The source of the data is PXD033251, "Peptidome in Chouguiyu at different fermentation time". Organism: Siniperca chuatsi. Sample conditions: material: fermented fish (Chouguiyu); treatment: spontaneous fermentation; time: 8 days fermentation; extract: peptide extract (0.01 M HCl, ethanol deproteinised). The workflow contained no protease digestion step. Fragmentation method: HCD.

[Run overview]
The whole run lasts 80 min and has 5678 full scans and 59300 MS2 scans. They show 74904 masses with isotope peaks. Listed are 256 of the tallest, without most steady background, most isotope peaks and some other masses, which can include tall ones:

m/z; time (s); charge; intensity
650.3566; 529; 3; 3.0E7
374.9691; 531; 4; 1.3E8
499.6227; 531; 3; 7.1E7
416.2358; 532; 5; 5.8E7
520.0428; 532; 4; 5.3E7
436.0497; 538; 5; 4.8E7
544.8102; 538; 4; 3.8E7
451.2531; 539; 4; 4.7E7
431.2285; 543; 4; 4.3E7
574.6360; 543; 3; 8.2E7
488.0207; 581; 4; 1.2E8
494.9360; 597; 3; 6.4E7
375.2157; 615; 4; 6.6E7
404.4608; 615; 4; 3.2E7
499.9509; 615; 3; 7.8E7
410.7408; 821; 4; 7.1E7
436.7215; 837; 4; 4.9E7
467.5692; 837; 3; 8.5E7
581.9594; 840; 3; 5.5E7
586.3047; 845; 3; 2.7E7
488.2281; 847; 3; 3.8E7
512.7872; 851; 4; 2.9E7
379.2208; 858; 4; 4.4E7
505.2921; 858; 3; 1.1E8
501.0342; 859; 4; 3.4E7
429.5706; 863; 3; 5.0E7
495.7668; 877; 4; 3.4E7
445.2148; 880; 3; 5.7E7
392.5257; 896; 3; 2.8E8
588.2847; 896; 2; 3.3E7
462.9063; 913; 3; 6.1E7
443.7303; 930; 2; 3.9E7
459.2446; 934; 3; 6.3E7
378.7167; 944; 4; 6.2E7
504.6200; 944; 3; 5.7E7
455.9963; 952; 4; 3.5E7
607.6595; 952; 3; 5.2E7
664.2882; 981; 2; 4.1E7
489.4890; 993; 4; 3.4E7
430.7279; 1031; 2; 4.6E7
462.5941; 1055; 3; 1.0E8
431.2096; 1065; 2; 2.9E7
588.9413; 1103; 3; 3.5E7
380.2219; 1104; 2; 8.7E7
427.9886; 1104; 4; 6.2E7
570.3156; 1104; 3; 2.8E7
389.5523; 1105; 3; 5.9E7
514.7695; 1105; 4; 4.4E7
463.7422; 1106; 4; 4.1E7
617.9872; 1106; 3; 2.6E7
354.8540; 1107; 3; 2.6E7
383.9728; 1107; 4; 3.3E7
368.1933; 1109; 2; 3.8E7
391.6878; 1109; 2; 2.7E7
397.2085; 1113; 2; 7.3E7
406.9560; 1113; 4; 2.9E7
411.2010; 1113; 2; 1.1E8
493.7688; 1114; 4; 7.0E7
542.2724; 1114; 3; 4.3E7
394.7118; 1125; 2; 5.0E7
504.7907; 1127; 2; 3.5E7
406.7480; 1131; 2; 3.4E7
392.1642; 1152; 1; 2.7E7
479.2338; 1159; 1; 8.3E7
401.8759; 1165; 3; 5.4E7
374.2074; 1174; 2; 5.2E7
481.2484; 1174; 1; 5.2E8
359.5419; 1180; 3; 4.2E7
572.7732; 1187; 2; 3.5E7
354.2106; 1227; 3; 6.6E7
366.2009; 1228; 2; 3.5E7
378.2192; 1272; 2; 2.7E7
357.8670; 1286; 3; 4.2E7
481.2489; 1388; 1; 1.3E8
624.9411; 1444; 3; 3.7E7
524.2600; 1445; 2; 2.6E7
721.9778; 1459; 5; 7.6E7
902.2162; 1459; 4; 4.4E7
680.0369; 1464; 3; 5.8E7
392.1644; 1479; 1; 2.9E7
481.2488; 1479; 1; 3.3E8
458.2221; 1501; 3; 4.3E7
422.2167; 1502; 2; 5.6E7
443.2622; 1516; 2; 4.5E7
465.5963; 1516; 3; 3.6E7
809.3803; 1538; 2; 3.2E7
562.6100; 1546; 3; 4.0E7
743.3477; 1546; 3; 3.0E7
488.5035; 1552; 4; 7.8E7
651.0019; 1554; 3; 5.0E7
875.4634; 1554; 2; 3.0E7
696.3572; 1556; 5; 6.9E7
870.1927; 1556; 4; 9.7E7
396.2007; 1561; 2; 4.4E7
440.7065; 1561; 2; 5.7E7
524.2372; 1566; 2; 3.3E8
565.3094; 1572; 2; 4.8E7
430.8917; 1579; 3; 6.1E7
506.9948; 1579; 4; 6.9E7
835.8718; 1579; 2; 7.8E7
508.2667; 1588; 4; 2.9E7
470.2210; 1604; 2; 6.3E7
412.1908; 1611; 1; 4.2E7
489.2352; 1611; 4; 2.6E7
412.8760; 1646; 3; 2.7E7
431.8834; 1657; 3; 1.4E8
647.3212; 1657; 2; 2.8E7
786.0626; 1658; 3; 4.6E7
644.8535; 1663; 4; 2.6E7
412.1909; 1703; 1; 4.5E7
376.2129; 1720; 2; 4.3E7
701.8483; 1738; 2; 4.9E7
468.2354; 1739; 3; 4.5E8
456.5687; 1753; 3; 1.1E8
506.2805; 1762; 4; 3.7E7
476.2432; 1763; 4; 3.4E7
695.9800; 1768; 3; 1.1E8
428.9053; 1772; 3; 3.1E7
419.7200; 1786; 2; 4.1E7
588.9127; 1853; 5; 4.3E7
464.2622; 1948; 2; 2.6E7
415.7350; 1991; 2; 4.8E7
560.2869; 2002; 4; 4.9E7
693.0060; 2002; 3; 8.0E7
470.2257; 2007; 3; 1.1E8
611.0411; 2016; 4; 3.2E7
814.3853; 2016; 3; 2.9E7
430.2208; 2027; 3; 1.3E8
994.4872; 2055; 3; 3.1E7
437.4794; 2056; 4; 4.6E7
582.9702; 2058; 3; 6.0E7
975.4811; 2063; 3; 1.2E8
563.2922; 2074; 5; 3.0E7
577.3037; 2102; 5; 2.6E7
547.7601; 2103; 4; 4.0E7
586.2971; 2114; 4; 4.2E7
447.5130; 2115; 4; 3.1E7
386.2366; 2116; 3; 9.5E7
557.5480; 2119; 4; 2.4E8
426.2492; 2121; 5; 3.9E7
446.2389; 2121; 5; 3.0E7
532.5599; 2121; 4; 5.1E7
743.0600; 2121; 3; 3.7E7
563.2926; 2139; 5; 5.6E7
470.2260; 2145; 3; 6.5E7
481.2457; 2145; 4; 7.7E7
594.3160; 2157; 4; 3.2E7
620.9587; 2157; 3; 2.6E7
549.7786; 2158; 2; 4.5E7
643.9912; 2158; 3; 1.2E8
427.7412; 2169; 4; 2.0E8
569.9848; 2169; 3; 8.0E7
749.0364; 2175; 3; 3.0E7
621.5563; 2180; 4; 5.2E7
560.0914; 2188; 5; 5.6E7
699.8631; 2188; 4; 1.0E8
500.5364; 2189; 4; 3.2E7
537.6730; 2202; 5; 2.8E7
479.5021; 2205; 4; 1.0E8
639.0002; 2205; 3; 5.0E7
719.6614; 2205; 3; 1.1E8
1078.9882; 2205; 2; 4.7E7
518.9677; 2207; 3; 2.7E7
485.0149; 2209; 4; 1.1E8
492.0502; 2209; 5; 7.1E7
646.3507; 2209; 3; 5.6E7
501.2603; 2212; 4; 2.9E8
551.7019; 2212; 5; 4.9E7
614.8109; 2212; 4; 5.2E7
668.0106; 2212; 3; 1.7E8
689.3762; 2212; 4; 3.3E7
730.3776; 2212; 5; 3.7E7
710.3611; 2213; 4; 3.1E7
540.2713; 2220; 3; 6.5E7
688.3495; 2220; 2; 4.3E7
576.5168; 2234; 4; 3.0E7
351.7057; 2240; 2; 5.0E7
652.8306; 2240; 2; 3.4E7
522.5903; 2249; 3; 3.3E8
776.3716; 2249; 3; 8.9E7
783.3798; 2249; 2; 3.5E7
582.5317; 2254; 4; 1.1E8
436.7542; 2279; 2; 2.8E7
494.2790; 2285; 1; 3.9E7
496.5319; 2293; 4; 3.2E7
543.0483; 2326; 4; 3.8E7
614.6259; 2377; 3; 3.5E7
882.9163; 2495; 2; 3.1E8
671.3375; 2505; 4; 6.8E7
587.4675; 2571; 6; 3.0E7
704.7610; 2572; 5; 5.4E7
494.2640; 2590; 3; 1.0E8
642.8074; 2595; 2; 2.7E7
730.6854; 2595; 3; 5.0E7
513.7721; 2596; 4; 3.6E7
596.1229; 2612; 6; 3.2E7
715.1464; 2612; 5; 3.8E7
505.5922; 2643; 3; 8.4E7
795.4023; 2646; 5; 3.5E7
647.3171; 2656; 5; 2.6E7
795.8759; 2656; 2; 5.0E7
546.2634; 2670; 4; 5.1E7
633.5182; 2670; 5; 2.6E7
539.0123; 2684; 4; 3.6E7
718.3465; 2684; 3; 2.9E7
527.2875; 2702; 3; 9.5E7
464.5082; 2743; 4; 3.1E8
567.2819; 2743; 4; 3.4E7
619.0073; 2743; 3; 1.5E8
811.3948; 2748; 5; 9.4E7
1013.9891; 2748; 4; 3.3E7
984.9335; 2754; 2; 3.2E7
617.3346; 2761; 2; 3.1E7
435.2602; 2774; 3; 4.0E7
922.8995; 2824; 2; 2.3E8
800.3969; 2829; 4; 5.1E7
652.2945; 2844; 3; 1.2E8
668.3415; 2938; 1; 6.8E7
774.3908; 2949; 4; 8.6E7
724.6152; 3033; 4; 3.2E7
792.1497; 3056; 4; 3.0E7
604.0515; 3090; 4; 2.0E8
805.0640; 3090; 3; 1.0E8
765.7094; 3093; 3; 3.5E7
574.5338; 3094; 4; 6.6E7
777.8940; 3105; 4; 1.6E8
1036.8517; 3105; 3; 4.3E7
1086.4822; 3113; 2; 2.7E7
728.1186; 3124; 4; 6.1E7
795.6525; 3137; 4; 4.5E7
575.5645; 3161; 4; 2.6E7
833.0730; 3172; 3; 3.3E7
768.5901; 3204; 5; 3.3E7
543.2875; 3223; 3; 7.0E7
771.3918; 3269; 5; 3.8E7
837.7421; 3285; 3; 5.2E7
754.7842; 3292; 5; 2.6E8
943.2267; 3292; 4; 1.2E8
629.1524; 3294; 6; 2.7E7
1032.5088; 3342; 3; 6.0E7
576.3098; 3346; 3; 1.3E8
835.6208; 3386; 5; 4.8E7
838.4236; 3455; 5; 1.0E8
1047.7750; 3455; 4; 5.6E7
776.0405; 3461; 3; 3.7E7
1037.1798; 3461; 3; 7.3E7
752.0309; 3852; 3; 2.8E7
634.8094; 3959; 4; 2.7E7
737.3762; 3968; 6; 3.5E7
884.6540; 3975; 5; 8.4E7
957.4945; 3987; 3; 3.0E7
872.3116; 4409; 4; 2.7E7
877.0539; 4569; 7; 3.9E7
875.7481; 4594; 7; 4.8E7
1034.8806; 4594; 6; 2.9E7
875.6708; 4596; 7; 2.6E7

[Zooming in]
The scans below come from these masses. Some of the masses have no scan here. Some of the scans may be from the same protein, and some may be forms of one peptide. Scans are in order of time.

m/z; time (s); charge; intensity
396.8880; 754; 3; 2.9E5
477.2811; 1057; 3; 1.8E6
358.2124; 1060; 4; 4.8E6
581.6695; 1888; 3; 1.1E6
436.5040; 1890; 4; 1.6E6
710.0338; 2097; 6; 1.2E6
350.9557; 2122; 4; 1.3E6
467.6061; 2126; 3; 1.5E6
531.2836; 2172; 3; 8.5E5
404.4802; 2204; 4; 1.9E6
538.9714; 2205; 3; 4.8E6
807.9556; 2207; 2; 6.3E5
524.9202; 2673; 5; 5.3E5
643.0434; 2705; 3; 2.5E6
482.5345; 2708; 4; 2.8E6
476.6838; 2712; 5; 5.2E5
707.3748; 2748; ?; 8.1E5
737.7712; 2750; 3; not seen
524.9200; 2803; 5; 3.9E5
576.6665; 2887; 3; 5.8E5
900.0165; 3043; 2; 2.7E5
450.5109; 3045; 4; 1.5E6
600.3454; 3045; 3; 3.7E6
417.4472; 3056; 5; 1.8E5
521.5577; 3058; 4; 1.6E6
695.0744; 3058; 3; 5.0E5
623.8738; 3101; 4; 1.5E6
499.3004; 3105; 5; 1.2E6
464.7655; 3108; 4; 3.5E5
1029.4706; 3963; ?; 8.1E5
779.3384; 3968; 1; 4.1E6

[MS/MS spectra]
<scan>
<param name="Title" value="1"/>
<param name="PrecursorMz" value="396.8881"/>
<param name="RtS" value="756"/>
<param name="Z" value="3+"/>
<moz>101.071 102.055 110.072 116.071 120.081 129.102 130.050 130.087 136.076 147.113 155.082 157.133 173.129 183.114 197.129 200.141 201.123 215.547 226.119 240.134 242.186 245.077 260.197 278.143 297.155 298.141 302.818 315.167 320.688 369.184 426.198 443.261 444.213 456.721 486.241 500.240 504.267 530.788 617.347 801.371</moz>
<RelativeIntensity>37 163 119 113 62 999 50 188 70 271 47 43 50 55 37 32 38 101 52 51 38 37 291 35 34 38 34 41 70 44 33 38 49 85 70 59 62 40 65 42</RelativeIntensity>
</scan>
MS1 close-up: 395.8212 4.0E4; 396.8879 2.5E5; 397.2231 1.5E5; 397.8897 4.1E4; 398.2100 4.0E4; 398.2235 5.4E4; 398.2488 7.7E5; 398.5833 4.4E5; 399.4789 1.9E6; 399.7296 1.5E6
Putative peptide: KADKEIEDLK
Estimated confidence: 99%
Interpreted peaks: 102.055 = Imm-E, 129.102 = y1-H2O, 130.087 = y1-NH3, 147.113 = y1, 183.114 = b2-NH3, 200.141 = b2, 242.186 = y2-H2O, 260.197 = y2, 278.143 = b5-NH3²⁺, 297.155 = b3-H2O, 298.141 = b3-NH3, 315.167 = b3, 443.261 = b4, 444.213 = int. ADKE, 456.721 = b8-NH3²⁺, 504.267 = y4, 617.347 = y5

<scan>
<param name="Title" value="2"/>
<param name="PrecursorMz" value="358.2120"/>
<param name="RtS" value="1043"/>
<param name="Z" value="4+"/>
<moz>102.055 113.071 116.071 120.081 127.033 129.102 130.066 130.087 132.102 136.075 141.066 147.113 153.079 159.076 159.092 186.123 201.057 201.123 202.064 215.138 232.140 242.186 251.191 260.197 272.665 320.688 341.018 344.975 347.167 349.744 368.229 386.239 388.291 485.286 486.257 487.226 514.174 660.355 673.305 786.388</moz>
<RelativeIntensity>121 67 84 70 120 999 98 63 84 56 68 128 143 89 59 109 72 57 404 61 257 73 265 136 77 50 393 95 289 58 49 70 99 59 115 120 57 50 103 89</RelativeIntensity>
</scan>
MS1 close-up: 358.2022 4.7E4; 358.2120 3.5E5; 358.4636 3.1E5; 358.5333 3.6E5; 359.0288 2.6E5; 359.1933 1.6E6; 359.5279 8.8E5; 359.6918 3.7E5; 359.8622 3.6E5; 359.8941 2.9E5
Putative peptide: KADKEIEDLKIK
Estimated confidence: 90%
Interpreted peaks: 102.055 = Imm-E, 129.102 = y1-H2O, 130.087 = y1-NH3, 147.113 = y1, 242.186 = y2-H2O, 251.191 = y4²⁺, 260.197 = y2, 388.291 = y3, 485.286 = y8-H2O²⁺

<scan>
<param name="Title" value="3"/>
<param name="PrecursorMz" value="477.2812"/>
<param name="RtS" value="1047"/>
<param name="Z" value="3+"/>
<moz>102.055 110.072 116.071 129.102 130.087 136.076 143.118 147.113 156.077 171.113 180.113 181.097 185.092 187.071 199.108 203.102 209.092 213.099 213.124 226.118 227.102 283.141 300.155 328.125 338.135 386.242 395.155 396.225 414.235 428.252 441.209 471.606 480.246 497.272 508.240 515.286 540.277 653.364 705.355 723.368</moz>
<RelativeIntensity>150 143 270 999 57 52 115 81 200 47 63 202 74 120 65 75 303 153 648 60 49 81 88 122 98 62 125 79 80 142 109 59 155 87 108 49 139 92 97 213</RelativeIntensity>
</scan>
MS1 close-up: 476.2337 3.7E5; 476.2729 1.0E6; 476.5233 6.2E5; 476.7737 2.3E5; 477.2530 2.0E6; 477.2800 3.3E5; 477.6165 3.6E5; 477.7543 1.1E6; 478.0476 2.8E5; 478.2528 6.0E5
Putative peptide: unassigned

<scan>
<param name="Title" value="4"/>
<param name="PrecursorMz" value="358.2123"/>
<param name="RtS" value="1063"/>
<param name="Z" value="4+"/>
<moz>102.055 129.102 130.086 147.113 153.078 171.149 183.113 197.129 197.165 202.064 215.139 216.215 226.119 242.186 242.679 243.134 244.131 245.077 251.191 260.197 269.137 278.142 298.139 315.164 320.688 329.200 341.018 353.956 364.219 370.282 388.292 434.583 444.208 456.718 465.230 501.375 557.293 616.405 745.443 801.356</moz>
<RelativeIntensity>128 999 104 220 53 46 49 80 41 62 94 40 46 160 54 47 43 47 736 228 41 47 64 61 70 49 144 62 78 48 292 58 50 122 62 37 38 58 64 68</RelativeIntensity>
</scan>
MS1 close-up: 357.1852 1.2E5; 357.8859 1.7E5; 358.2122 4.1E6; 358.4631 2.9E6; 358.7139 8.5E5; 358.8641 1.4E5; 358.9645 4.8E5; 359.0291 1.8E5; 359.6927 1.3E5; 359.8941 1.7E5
Same precursor as scan 2 and at about the same time. The peaks in common include that scan's y1, y2, y3 and y4²⁺.
Putative peptide: KADKEIEDLKIK
Estimated confidence: 99%
Interpreted peaks: 102.055 = Imm-E, 129.102 = y1-H2O, 130.086 = y1-NH3, 147.113 = y1, 183.113 = b2-NH3, 215.139 = int. EI-CO, 242.186 = y2-H2O, 242.679 = y4-NH3²⁺, 243.134 = int. EI, 244.131 = int. DK, 245.077 = int. ED, 251.191 = y4²⁺, 260.197 = y2, 278.142 = b5-NH3²⁺, 298.139 = b3-NH3, 315.164 = b3, 353.956 = precursor-NH3⁴⁺, 364.219 = y6-H2O²⁺, 370.282 = y3-H2O, 388.292 = y3, 434.583 = y11³⁺, 444.208 = int. ADKE, 456.718 = b8-NH3²⁺, 465.230 = b8²⁺, 501.375 = y4, 616.405 = y5, 745.443 = y6

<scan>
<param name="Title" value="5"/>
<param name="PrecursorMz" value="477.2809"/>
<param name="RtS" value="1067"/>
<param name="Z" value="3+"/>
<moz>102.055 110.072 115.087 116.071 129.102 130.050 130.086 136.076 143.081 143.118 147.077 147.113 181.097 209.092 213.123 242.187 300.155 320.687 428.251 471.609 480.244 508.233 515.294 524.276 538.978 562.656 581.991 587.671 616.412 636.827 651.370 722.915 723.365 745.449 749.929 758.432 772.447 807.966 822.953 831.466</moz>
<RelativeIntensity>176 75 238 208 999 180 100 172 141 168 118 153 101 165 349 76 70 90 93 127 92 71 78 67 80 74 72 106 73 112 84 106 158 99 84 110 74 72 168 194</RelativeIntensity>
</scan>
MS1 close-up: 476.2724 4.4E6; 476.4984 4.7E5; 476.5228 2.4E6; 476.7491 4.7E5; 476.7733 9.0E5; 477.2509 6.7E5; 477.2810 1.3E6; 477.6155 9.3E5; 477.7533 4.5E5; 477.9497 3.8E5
Same neutral mass as scan 4, at another charge and at about the same time. The peaks in common include scan 4's y1, y5 and y6.
Putative peptide: KADKEIEDLKIK
Estimated confidence: 90%
Interpreted peaks: 102.055 = Imm-E, 129.102 = y1-H2O, 130.086 = y1-NH3, 147.113 = y1, 242.187 = y2-H2O, 471.609 = precursor-NH3³⁺, 616.412 = y5, 651.370 = y11²⁺, 745.449 = y6

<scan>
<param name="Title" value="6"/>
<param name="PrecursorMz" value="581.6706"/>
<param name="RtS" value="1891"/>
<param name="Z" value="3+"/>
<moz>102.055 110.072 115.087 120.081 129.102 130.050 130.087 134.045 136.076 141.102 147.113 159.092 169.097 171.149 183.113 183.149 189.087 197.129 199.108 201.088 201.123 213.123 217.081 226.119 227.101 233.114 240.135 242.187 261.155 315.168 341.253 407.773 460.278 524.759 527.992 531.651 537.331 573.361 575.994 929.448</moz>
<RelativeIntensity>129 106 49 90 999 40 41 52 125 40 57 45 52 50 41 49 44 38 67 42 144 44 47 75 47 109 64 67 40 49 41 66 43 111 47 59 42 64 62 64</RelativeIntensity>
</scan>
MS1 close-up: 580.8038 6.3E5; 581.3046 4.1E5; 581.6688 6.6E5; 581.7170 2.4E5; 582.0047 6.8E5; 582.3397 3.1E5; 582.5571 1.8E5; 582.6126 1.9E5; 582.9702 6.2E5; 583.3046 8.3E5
Compared with scan 4, the neutral mass is about 313.17 Da heavier. The peaks in common include scan 4's b3. Moved by the same mass, divided by the ion's charge: scan 4's y1 to 460.278 (y4 here), y2 to 573.361 (y5 here), y4²⁺ to 407.773 (y7²⁺ here).
Putative peptide: KADKEIEDLKIKVVD
Estimated confidence: 90%
Interpreted peaks: 102.055 = Imm-E, 134.045 = y1, 183.113 = b2-NH3, 233.114 = y2, 315.168 = b3, 407.773 = y7²⁺, 460.278 = y4, 573.361 = y5, 575.994 = precursor-NH3³⁺

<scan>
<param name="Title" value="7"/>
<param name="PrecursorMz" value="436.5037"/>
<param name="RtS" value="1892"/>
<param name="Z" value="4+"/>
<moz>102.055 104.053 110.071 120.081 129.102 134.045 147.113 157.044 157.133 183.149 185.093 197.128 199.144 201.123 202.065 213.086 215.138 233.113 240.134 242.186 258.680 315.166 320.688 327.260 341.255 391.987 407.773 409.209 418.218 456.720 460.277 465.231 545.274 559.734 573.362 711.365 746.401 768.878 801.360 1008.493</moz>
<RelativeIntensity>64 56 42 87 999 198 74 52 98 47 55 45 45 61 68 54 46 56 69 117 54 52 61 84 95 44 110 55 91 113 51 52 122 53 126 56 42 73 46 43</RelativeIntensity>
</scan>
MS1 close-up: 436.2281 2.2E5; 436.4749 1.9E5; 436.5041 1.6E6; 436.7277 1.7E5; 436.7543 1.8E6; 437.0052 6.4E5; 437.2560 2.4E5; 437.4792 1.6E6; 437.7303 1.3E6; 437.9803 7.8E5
The same neutral mass as scan 6, in a different charge state and at about the same time. The peaks in common include that scan's b3, y1, y2, y4, y5 and y7²⁺.
Putative peptide: KADKEIEDLKIKVVD
Estimated confidence: 90%
Interpreted peaks: 102.055 = Imm-E, 134.045 = y1, 233.113 = y2, 315.166 = b3, 341.255 = int. IKV, 407.773 = y7²⁺, 456.720 = b8-NH3²⁺, 460.277 = y4, 465.231 = b8²⁺, 573.362 = y5

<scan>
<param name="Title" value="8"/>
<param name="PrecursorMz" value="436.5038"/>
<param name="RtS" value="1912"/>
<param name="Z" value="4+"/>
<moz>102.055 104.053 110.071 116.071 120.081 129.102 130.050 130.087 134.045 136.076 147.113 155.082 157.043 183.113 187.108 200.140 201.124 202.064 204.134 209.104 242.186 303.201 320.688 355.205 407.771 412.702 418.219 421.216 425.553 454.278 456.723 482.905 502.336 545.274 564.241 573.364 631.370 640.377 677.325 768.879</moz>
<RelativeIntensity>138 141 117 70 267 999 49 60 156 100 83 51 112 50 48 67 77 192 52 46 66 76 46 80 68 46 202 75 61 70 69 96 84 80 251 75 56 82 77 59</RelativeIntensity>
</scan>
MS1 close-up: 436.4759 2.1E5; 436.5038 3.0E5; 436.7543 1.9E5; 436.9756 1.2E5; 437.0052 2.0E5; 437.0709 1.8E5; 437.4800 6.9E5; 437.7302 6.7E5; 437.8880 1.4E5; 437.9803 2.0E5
The same precursor as scan 7 and at about the same time. Shared peaks include that scan's y1, y5 and y7²⁺.
Putative peptide: KADKEIEDLKIKVVD
Estimated confidence: 90%
Interpreted peaks: 102.055 = Imm-E, 134.045 = y1, 183.113 = b2-NH3, 200.140 = b2, 407.771 = y7²⁺, 456.723 = b8-NH3²⁺, 573.364 = y5

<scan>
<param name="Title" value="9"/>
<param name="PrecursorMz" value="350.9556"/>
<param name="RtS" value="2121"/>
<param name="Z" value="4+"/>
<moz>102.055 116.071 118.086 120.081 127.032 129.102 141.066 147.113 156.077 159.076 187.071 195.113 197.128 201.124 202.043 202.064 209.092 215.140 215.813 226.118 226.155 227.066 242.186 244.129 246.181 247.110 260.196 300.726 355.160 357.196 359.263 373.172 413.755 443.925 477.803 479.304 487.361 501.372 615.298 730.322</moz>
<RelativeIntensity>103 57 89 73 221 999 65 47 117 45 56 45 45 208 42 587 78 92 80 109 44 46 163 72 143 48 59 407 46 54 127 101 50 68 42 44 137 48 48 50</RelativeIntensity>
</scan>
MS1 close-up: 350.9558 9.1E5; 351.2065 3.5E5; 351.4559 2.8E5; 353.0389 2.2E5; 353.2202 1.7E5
Putative peptide: ADKEIEDLKIKV
Estimated confidence: 99%
Interpreted peaks: 102.055 = Imm-E, 118.086 = y1, 159.076 = a2, 187.071 = b2, 246.181 = y2, 300.726 = y5²⁺, 355.160 = int. DKE-H2O, 359.263 = y3, 373.172 = int. DKE, 413.755 = y7-H2O²⁺, 443.925 = y11³⁺, 479.304 = y8²⁺, 487.361 = y4

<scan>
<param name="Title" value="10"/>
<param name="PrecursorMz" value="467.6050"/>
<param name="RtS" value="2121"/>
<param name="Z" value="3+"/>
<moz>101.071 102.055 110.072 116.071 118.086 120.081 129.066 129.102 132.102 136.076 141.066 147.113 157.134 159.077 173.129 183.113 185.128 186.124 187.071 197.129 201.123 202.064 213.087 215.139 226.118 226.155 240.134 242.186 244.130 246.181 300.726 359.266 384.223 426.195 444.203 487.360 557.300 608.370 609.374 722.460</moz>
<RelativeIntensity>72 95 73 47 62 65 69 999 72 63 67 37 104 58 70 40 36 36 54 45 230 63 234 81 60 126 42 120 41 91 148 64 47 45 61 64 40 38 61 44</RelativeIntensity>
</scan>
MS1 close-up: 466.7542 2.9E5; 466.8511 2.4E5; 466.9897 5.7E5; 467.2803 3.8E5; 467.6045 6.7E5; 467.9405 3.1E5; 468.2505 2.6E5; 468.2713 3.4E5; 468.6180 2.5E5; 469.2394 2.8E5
The same neutral mass as scan 9, in a different charge state and at about the same time. The peaks in common include scan 9's b2, y1, y2, y3, y4 and y5²⁺.
Putative peptide: ADKEIEDLKIKV
Estimated confidence: 99%
Interpreted peaks: 102.055 = Imm-E, 118.086 = y1, 159.077 = a2, 187.071 = b2, 246.181 = y2, 300.726 = y5²⁺, 359.266 = y3, 426.195 = b4-H2O, 487.360 = y4

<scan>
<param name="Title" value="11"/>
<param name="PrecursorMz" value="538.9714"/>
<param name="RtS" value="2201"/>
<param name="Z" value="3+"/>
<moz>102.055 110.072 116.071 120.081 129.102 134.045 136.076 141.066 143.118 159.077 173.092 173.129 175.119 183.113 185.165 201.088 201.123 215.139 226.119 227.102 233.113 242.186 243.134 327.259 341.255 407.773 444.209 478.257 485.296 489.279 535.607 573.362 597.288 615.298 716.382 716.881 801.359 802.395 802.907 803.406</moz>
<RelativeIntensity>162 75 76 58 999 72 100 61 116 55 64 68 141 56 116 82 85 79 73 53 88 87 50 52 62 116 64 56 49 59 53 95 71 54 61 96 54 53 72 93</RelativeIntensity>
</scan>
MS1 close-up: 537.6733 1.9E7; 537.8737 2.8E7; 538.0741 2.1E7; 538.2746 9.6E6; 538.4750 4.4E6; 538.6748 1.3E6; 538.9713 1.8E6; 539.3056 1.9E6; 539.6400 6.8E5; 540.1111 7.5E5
Against scan 7, this peptide measures about 128.09 Da lighter. Recurring here: scan 7's y1, y2, y5 and y7²⁺.
Putative peptide: ADKEIEDLKIKVVD
Estimated confidence: 90%
Interpreted peaks: 102.055 = Imm-E, 134.045 = y1, 159.077 = a2, 233.113 = y2, 407.773 = y7²⁺, 444.209 = b4, 573.362 = y5, 801.359 = b7

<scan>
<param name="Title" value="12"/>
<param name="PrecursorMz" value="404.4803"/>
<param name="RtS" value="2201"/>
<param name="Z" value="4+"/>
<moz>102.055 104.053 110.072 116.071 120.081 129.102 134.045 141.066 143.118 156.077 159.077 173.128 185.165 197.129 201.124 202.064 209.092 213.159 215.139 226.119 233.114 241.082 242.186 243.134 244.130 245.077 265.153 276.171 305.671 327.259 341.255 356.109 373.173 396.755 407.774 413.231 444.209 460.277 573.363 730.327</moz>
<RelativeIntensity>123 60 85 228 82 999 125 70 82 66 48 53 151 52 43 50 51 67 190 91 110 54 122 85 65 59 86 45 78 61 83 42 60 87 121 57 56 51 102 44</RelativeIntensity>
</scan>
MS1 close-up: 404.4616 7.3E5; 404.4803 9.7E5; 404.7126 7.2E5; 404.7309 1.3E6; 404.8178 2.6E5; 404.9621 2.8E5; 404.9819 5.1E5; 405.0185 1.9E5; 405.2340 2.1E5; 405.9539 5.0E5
Same neutral mass as scan 11, in a different charge state and at about the same time. The peaks in common include that scan's b4, y1, y2, y5 and y7²⁺.
Putative peptide: ADKEIEDLKIKVVD
Estimated confidence: 90%
Interpreted peaks: 102.055 = Imm-E, 134.045 = y1, 159.077 = a2, 233.114 = y2, 407.774 = y7²⁺, 444.209 = b4, 460.277 = y4, 573.363 = y5

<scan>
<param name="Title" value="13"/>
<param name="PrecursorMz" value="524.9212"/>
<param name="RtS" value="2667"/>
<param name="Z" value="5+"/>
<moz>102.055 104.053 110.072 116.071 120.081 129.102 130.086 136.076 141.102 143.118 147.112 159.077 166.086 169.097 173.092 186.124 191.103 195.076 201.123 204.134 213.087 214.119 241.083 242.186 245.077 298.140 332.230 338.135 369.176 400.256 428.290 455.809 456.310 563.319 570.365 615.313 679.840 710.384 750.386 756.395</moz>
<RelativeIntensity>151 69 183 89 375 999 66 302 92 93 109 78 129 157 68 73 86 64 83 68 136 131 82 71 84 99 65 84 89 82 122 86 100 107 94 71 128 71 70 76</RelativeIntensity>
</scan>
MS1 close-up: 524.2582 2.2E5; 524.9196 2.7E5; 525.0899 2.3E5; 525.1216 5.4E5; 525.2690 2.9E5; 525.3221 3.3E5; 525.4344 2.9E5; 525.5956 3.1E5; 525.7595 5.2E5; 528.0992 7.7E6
Putative peptide: ADKEIEDLKIKVVDLAGVKKPALK
Estimated confidence: 60%
Interpreted peaks: 102.055 = Imm-E, 129.102 = y1-H2O, 130.086 = y1-NH3, 147.112 = y1, 159.077 = a2, 242.186 = y2-H2O, 298.140 = b3-NH3, 428.290 = y4, 456.310 = y9²⁺, 570.365 = y11²⁺

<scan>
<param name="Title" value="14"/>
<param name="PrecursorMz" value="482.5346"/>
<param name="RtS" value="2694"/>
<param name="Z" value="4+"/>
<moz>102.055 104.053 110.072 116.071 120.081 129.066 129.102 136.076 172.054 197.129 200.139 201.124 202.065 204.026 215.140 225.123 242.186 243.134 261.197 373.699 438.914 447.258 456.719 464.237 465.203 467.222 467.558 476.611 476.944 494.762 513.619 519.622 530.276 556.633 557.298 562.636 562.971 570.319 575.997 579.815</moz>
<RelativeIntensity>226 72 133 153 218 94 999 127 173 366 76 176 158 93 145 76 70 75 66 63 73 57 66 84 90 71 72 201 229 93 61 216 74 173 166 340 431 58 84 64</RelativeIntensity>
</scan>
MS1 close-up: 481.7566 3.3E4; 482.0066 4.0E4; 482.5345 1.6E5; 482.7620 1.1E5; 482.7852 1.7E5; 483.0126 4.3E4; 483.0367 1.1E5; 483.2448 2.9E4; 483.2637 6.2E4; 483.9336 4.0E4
Putative peptide: unassigned

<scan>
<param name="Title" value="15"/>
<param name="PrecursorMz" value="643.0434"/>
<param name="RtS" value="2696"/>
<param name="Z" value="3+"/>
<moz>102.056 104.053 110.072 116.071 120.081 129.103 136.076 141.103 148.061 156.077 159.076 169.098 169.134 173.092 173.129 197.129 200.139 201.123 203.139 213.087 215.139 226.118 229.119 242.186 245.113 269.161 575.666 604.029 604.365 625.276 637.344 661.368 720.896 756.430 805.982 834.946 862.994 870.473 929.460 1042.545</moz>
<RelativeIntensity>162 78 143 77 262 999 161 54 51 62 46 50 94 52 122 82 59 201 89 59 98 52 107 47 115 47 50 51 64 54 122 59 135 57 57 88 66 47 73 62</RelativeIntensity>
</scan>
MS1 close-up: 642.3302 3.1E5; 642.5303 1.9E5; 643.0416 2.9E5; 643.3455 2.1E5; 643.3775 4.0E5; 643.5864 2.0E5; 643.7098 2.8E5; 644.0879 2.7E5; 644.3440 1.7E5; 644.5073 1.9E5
Putative peptide: KADKEIEDLKIKVVDLA
Estimated confidence: 90%
Interpreted peaks: 102.056 = Imm-E, 200.139 = b2, 203.139 = y2, 862.994 = b15²⁺, 929.460 = b8, 1042.545 = b9

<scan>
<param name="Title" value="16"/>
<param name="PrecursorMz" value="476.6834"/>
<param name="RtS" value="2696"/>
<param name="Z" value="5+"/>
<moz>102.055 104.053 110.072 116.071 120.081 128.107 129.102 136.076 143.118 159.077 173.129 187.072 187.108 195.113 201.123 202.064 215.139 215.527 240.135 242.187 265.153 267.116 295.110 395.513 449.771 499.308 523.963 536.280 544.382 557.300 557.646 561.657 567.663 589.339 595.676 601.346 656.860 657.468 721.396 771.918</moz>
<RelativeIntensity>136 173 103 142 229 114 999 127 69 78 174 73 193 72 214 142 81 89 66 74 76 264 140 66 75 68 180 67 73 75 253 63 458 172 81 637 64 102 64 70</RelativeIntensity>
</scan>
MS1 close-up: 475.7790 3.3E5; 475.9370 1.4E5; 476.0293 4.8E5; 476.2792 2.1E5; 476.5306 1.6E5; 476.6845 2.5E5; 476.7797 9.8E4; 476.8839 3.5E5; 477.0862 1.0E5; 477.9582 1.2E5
Putative peptide: ADKEIEDLKIKVVDLAGVKKPA
Estimated confidence: 60%
Interpreted peaks: 102.055 = Imm-E, 159.077 = a2, 187.072 = b2, 187.108 = y2, 449.771 = y9²⁺, 499.308 = y10²⁺, 557.300 = b5

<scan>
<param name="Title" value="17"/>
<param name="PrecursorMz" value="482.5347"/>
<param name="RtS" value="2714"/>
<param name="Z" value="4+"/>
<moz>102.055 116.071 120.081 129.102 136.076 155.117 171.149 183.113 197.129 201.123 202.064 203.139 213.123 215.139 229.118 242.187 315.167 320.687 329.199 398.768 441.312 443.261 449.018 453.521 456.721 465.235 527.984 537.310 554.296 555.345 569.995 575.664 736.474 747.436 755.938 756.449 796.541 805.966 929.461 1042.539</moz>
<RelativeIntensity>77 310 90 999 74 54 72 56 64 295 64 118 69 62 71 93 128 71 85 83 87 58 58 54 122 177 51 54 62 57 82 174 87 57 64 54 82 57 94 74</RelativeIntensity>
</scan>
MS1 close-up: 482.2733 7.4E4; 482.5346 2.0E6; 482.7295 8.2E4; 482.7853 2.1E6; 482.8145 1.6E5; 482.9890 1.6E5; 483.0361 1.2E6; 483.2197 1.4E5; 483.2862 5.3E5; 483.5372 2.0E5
Same neutral mass as scan 15, in a different charge state and at about the same time. The peaks in common include scan 15's b8, b9 and y2.
Putative peptide: KADKEIEDLKIKVVDLA
Estimated confidence: 90%
Interpreted peaks: 102.055 = Imm-E, 183.113 = b2-NH3, 203.139 = y2, 315.167 = b3, 443.261 = b4, 456.721 = b8-NH3²⁺, 465.235 = b8²⁺, 554.296 = b5-H2O, 575.664 = b15³⁺, 747.436 = b13-NH3²⁺, 755.938 = b13²⁺, 929.461 = b8, 1042.539 = b9

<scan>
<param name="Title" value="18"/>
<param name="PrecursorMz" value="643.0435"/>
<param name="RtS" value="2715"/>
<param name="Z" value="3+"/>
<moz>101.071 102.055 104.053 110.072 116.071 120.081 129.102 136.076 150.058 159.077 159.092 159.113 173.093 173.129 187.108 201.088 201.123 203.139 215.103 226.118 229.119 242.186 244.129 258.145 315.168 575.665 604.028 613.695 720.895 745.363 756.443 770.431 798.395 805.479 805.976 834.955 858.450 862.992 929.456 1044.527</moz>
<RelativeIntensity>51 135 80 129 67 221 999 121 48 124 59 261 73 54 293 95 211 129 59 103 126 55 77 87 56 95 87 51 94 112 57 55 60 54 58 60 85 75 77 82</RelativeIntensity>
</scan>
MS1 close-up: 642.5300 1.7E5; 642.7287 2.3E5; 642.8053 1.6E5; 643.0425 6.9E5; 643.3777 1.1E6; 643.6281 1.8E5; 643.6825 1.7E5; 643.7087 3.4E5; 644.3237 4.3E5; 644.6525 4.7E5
Same precursor as scan 15 and at about the same time. Recurring here: scan 15's b8, b15²⁺ and y2.
Putative peptide: KADKEIEDLKIKVVDLA
Estimated confidence: 90%
Interpreted peaks: 102.055 = Imm-E, 203.139 = y2, 315.168 = b3, 805.479 = b14²⁺, 805.976 = b14²⁺ M+1, 862.992 = b15²⁺, 929.456 = b8

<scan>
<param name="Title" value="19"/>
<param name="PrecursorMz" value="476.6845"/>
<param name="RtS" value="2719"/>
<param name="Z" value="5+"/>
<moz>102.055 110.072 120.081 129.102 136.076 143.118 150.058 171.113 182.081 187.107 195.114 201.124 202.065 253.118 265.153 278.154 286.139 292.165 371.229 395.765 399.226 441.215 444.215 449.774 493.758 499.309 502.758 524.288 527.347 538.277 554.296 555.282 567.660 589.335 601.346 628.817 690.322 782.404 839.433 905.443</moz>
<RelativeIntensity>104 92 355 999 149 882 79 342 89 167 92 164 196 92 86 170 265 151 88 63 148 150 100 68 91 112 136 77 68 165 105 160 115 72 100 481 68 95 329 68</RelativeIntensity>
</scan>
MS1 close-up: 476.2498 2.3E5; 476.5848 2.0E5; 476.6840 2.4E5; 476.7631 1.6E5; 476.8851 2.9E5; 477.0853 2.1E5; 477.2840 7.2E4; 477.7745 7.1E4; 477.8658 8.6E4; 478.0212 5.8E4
Putative peptide: ADKEIEDLKIKVVDLAGVKKPA
Estimated confidence: 60%
Interpreted peaks: 102.055 = Imm-E, 187.107 = y2, 444.215 = b4, 449.774 = y9²⁺, 499.309 = y10²⁺

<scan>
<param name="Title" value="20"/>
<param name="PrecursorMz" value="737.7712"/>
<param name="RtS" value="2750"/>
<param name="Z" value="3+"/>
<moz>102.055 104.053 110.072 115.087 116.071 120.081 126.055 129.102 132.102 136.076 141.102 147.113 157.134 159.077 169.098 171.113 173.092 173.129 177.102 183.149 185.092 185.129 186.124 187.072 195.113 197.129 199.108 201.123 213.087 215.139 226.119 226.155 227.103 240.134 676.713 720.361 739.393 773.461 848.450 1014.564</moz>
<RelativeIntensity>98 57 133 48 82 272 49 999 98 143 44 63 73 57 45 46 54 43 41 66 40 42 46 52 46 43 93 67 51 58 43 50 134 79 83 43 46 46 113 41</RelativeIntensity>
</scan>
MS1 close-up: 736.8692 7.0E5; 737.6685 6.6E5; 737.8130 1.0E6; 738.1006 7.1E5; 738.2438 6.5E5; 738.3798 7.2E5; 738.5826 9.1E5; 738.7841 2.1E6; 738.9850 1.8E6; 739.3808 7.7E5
Putative peptide: unknown

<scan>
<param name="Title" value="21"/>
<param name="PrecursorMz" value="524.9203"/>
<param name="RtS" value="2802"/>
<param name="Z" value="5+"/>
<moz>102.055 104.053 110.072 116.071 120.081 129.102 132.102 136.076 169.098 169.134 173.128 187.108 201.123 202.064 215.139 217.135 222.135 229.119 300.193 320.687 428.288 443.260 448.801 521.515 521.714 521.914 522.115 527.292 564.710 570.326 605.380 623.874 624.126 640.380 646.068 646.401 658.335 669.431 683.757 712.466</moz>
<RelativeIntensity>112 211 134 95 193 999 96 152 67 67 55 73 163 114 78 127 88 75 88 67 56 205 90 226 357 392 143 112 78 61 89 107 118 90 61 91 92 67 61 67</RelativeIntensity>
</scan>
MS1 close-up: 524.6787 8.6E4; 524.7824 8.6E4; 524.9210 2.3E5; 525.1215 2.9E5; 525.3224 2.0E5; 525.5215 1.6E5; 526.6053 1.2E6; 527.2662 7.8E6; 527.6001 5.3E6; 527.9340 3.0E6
Putative peptide: KADKEIEDLKIKVVDLAGVKKPAL
Estimated confidence: 90%
Interpreted peaks: 102.055 = Imm-E, 132.102 = y1, 222.135 = b4²⁺, 300.193 = y3, 428.288 = y4, 443.260 = b4, 448.801 = y9²⁺, 521.515 = precursor-NH3⁵⁺, 521.714 = precursor-NH3⁵⁺ M+1, 521.914 = precursor-NH3⁵⁺ M+2, 522.115 = precursor-NH3⁵⁺ M+3, 564.710 = y16³⁺, 605.380 = y12²⁺, 646.068 = y18³⁺, 646.401 = y18³⁺ M+1, 669.431 = y13²⁺, 683.757 = y19³⁺, 712.466 = y7

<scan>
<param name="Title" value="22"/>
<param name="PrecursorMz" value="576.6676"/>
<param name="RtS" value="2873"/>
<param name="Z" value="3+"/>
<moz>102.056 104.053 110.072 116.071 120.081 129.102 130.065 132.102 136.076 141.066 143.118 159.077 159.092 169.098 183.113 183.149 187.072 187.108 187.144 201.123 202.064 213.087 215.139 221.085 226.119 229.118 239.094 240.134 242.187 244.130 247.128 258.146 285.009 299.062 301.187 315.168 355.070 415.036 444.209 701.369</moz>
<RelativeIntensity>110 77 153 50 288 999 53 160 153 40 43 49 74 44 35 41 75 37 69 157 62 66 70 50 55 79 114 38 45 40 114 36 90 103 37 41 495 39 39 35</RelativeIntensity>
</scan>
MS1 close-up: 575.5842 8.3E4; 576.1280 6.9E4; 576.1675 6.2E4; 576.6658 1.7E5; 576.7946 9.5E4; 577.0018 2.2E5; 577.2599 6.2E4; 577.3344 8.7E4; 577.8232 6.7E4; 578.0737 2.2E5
Putative peptide: ADKEIEDLKIKVVDL
Estimated confidence: 90%
Interpreted peaks: 102.056 = Imm-E, 132.102 = y1, 159.077 = a2, 187.072 = b2, 229.118 = y2-H2O, 247.128 = y2, 315.168 = b3, 444.209 = b4

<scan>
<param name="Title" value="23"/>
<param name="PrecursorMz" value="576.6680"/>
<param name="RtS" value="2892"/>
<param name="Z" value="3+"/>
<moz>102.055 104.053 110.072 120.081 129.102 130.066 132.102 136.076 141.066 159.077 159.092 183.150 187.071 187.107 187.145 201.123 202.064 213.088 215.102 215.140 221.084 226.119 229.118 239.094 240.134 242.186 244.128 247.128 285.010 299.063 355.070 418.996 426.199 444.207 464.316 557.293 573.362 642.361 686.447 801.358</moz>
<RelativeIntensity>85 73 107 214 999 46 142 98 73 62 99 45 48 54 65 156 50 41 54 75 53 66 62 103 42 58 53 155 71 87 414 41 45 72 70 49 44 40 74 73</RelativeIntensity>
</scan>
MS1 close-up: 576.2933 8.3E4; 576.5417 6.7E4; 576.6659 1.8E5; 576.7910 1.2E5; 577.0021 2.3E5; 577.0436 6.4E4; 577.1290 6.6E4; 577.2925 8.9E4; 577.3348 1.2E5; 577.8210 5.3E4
Same precursor as scan 22 and at about the same time. Shared peaks include that scan's b2, b4, y1 and y2.
Putative peptide: ADKEIEDLKIKVVDL
Estimated confidence: 99%
Interpreted peaks: 102.055 = Imm-E, 132.102 = y1, 159.077 = a2, 187.071 = b2, 229.118 = y2-H2O, 247.128 = y2, 426.199 = b4-H2O, 444.207 = b4, 464.316 = y8²⁺, 557.293 = b5, 573.362 = y5, 642.361 = b11²⁺, 686.447 = y6, 801.358 = b7

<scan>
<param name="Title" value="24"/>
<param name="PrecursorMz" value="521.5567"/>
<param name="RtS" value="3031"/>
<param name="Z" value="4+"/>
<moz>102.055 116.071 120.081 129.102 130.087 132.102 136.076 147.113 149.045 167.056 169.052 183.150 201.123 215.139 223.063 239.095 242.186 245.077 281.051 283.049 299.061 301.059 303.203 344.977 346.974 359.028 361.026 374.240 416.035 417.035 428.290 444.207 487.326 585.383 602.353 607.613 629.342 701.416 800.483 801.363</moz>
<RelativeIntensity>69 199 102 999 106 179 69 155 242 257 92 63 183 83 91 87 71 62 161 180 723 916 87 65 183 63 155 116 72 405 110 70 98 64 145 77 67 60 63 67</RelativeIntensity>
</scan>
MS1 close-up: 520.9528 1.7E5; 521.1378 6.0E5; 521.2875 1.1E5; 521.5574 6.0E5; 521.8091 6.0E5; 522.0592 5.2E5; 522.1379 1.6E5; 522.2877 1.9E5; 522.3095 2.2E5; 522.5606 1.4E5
Relative to scan 23, this peptide measures about 355.22 Da heavier. Shared peaks include that scan's b4 and b7. Shifted by that mass: scan 23's y1 to 487.326 (y5 here), y2 to 602.353 (y6 here).
Putative peptide: ADKEIEDLKIKVVDLAGVK
Estimated confidence: 99%
Interpreted peaks: 102.055 = Imm-E, 129.102 = y1-H2O, 130.087 = y1-NH3, 147.113 = y1, 303.203 = y3, 374.240 = y4, 428.290 = y12³⁺, 444.207 = b4, 487.326 = y5, 585.383 = y11²⁺, 602.353 = y6, 701.416 = y7, 800.483 = y8, 801.363 = b7

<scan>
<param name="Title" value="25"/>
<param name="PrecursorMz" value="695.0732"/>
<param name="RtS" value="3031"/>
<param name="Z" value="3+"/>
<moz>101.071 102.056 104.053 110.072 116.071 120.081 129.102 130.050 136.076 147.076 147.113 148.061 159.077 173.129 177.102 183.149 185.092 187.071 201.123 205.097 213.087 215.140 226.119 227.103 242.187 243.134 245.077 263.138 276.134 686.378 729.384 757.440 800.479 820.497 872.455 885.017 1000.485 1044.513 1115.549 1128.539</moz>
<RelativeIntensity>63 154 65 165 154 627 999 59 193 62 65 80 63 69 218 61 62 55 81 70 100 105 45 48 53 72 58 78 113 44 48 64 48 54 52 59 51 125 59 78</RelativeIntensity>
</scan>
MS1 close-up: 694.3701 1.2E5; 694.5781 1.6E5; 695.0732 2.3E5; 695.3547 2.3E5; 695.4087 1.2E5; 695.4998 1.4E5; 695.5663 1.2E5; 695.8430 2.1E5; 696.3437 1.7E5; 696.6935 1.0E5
Relative to scan 9, this peptide measures about 682.40 Da heavier. The peaks in common include that scan's b2. Shifted by that mass, divided by the ion's charge: scan 9's y1 to 800.479 (y8 here), y8²⁺ to 820.497 (y15²⁺ here).
Putative peptide: ADKEIEDLKIKVVDLAGVK
Estimated confidence: 85%
Alternatives: KADKEIEDLKIKVVDLAGV, 5%
Different peptides fit this precursor.
Interpreted peaks (best match): 102.056 = Imm-E, 129.102 = y1-H2O, 147.113 = y1, 159.077 = a2, 187.071 = b2, 800.479 = y8, 820.497 = y15²⁺, 885.017 = y16²⁺

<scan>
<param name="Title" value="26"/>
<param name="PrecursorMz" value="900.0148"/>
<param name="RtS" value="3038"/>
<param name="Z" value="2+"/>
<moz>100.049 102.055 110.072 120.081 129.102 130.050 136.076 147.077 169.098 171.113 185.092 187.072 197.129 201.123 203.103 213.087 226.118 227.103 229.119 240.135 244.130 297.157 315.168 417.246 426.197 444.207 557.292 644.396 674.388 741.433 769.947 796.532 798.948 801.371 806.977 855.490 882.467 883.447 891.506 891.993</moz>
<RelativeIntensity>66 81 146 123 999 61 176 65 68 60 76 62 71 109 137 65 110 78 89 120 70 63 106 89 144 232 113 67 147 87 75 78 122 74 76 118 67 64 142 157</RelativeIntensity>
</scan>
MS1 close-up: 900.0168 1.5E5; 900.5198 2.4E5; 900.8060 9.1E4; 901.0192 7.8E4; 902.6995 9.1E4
Against scan 23, this peptide measures about 71.03 Da heavier. Recurring here: that scan's b2, b4, b5 and b7. Shifted by that mass: scan 23's y5 to 644.396 (y6 here).
Putative peptide: ADKEIEDLKIKVVDLA
Estimated confidence: 99%
Interpreted peaks: 102.055 = Imm-E, 187.072 = b2, 297.157 = b3-H2O, 315.168 = b3, 426.197 = b4-H2O, 444.207 = b4, 557.292 = b5, 644.396 = y6, 741.433 = b13²⁺, 798.948 = b14²⁺, 801.371 = b7, 806.977 = y14²⁺, 855.490 = b15²⁺, 891.506 = precursor-NH3²⁺

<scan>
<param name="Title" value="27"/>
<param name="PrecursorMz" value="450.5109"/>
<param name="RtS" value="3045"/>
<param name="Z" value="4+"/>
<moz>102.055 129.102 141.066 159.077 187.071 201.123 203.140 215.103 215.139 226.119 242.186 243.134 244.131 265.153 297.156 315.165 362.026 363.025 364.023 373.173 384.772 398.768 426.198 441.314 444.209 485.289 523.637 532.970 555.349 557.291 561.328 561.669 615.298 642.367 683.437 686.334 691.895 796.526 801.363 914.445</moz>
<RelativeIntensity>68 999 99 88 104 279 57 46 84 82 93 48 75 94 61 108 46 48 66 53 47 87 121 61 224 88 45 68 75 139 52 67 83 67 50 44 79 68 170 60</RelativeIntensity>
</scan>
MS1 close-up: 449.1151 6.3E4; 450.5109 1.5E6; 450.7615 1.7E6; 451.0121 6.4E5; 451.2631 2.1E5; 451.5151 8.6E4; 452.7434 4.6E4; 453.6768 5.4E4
The same neutral mass as scan 26, at another charge and at about the same time. The peaks in common include scan 26's b2, b3, b4, b5 and b7.
Putative peptide: ADKEIEDLKIKVVDLA
Estimated confidence: 99%
Interpreted peaks: 102.055 = Imm-E, 159.077 = a2, 187.071 = b2, 203.140 = y2, 297.156 = b3-H2O, 315.165 = b3, 373.173 = int. DKE, 426.198 = b4-H2O, 444.209 = b4, 532.970 = b14³⁺, 557.291 = b5, 642.367 = b11²⁺, 686.334 = b6, 691.895 = b12²⁺, 801.363 = b7, 914.445 = b8

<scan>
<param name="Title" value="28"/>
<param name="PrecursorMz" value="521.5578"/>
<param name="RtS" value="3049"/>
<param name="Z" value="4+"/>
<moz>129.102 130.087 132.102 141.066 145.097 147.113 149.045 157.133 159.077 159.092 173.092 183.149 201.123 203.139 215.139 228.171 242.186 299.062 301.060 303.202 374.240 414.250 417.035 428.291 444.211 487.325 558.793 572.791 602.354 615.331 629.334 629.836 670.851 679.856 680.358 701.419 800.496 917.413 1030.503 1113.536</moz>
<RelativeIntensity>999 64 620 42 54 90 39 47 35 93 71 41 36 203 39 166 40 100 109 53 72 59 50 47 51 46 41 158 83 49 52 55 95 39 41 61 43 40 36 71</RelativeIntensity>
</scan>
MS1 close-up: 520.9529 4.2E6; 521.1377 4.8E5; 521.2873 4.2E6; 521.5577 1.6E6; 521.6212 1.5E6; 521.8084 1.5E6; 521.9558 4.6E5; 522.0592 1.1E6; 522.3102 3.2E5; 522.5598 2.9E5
The same precursor as scan 24 and at about the same time. Shared peaks include that scan's y1, y3, y4, y5, y6, y7, y8 and y12³⁺.
Putative peptide: ADKEIEDLKIKVVDLAGVK
Estimated confidence: 99%
Interpreted peaks: 129.102 = y1-H2O, 130.087 = y1-NH3, 147.113 = y1, 159.077 = a2, 228.171 = y2-H2O, 303.202 = y3, 374.240 = y4, 428.291 = y12³⁺, 444.211 = b4, 487.325 = y5, 602.354 = y6, 701.419 = y7, 800.496 = y8

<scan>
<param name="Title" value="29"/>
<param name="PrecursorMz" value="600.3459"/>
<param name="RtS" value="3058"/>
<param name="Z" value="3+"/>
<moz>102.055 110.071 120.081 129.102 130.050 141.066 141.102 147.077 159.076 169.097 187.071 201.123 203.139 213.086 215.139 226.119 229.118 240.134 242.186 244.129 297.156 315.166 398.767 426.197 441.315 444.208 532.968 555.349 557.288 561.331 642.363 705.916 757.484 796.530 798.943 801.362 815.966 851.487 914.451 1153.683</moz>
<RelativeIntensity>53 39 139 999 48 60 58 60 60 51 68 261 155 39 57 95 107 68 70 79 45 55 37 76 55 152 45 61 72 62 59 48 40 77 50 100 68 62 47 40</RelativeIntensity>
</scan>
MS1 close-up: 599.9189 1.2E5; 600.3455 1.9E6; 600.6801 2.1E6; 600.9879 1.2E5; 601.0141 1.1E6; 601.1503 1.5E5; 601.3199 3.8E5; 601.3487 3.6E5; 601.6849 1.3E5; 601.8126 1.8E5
The same neutral mass as scan 26, at another charge and at about the same time. The peaks in common include that scan's b2, b3, b4, b5, b7 and b14²⁺.
Putative peptide: ADKEIEDLKIKVVDLA
Estimated confidence: 99%
Interpreted peaks: 102.055 = Imm-E, 159.076 = a2, 187.071 = b2, 203.139 = y2, 297.156 = b3-H2O, 315.166 = b3, 426.197 = b4-H2O, 444.208 = b4, 557.288 = b5, 642.363 = b11²⁺, 757.484 = y7, 798.943 = b14²⁺, 801.362 = b7, 914.451 = b8

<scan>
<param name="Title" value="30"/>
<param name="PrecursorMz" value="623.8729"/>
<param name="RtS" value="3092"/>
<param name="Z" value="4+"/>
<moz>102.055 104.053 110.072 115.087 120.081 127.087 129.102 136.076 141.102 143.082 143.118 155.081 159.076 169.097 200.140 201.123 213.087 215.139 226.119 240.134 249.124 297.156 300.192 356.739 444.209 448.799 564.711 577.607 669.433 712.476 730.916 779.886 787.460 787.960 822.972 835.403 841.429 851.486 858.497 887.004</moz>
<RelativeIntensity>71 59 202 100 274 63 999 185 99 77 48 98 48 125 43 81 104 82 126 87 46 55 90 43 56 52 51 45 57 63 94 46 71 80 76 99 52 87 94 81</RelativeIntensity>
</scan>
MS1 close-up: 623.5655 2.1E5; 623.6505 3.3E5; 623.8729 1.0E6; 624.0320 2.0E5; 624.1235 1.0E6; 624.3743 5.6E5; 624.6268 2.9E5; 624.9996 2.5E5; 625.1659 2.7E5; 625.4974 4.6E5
Relative to scan 21, the neutral mass is about 128.10 Da lighter. Recurring here: that scan's y3, y7, y9²⁺, y13²⁺ and y16³⁺.
Putative peptide: ADKEIEDLKIKVVDLAGVKKPAL
Estimated confidence: 90%
Interpreted peaks: 102.055 = Imm-E, 159.076 = a2, 297.156 = b3-H2O, 300.192 = y3, 356.739 = y7²⁺, 444.209 = b4, 448.799 = y9²⁺, 564.711 = y16³⁺, 669.433 = y13²⁺, 712.476 = y7

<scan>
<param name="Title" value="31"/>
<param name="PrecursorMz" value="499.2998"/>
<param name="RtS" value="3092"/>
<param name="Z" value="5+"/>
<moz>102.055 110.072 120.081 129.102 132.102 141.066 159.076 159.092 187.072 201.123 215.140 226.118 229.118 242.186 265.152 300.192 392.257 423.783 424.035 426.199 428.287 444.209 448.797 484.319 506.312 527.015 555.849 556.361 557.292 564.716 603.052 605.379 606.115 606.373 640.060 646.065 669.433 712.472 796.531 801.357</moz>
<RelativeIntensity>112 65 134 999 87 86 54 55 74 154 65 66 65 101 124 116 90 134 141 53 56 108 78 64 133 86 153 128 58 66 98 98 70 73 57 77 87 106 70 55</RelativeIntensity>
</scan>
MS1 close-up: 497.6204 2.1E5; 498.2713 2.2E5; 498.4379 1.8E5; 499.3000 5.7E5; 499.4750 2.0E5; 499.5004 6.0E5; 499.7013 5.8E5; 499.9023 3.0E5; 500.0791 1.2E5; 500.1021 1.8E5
Same neutral mass as scan 30, at another charge and at about the same time. Recurring here: scan 30's b4, y3, y7, y9²⁺, y13²⁺ and y16³⁺.
Putative peptide: ADKEIEDLKIKVVDLAGVKKPAL
Estimated confidence: 99%
Interpreted peaks: 102.055 = Imm-E, 132.102 = y1, 159.076 = a2, 187.072 = b2, 300.192 = y3, 392.257 = y8²⁺, 426.199 = b4-H2O, 428.287 = y4, 444.209 = b4, 448.797 = y9²⁺, 484.319 = y14³⁺, 506.312 = y10²⁺, 527.015 = y15³⁺, 555.849 = y11²⁺, 557.292 = b5, 564.716 = y16³⁺, 603.052 = y17³⁺, 605.379 = y12²⁺, 646.065 = y18³⁺, 669.433 = y13²⁺, 712.472 = y7, 801.357 = b7

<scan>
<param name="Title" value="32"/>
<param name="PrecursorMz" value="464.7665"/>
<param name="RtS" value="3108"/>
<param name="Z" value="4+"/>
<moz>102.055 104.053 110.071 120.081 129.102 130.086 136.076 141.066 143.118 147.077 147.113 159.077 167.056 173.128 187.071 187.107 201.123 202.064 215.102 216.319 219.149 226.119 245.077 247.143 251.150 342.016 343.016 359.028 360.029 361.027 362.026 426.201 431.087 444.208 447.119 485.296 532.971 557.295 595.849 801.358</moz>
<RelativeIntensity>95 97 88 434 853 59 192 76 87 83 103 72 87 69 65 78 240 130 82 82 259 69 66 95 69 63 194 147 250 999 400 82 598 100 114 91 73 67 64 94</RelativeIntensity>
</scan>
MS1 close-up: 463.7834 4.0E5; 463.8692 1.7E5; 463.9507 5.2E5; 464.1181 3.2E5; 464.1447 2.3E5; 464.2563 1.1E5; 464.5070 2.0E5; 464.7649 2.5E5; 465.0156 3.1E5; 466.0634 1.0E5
Compared with scan 29, this peptide measures about 57.02 Da heavier. The peaks in common include that scan's b2, b4, b5 and b7.
Putative peptide: ADKEIEDLKIKVVDLAG
Estimated confidence: 90%
Interpreted peaks: 102.055 = Imm-E, 147.077 = y2, 159.077 = a2, 187.071 = b2, 426.201 = b4-H2O, 444.208 = b4, 532.971 = b14³⁺, 557.295 = b5, 801.358 = b7

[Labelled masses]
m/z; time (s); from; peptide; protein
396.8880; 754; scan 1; KADKEIEDLK; Troponin I (B9VJM2)
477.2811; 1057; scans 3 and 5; KADKEIEDLKIK; Troponin I (B9VJM2)
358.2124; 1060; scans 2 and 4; KADKEIEDLKIK; Troponin I (B9VJM2)
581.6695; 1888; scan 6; KADKEIEDLKIKVVD; Troponin I (B9VJM2)
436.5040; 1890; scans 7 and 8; KADKEIEDLKIKVVD; Troponin I (B9VJM2)
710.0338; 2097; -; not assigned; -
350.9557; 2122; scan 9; ADKEIEDLKIKV; Troponin I (B9VJM2)
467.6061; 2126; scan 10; ADKEIEDLKIKV; Troponin I (B9VJM2)
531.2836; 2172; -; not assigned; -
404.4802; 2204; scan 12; ADKEIEDLKIKVVD; Troponin I (B9VJM2)
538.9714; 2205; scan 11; ADKEIEDLKIKVVD; Troponin I (B9VJM2)
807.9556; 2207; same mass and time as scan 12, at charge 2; ADKEIEDLKIKVVD; Troponin I (B9VJM2)
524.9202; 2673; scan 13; ADKEIEDLKIKVVDLAGVKKPALK (uncertain); Troponin I (B9VJM2), if the peptide is right
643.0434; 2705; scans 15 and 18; KADKEIEDLKIKVVDLA; Troponin I (B9VJM2)
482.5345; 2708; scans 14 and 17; KADKEIEDLKIKVVDLA; Troponin I (B9VJM2)
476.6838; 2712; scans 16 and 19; ADKEIEDLKIKVVDLAGVKKPA (uncertain); Troponin I (B9VJM2), if the peptide is right
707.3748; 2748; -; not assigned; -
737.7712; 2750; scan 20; not assigned; -
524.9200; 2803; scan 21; KADKEIEDLKIKVVDLAGVKKPAL; Troponin I (B9VJM2)
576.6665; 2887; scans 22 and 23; ADKEIEDLKIKVVDL; Troponin I (B9VJM2)
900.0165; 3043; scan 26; ADKEIEDLKIKVVDLA; Troponin I (B9VJM2)
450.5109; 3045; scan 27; ADKEIEDLKIKVVDLA; Troponin I (B9VJM2)
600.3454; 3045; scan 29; ADKEIEDLKIKVVDLA; Troponin I (B9VJM2)
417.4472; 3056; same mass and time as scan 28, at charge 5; ADKEIEDLKIKVVDLAGVK; Troponin I (B9VJM2)
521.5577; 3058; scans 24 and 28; ADKEIEDLKIKVVDLAGVK; Troponin I (B9VJM2)
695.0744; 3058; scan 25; ADKEIEDLKIKVVDLAGVK; Troponin I (B9VJM2)
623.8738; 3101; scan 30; ADKEIEDLKIKVVDLAGVKKPAL; Troponin I (B9VJM2)
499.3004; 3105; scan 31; ADKEIEDLKIKVVDLAGVKKPAL; Troponin I (B9VJM2)
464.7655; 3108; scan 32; ADKEIEDLKIKVVDLAG; Troponin I (B9VJM2)
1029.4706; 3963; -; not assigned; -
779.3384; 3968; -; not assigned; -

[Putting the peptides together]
- Scans 1, 2, 4, 5, 6, 7, 8, 9, 10, 11, 12, 15, 17, 18, 21, 22, 23, 24, 25, 26, 27, 28, 29, 30, 31 and 32: 12 peptides of Troponin I (B9VJM2, Siniperca chuatsi). These scans cover residues 84-107 of its 171 residues. Scans 13, 16 and 19 may belong here too.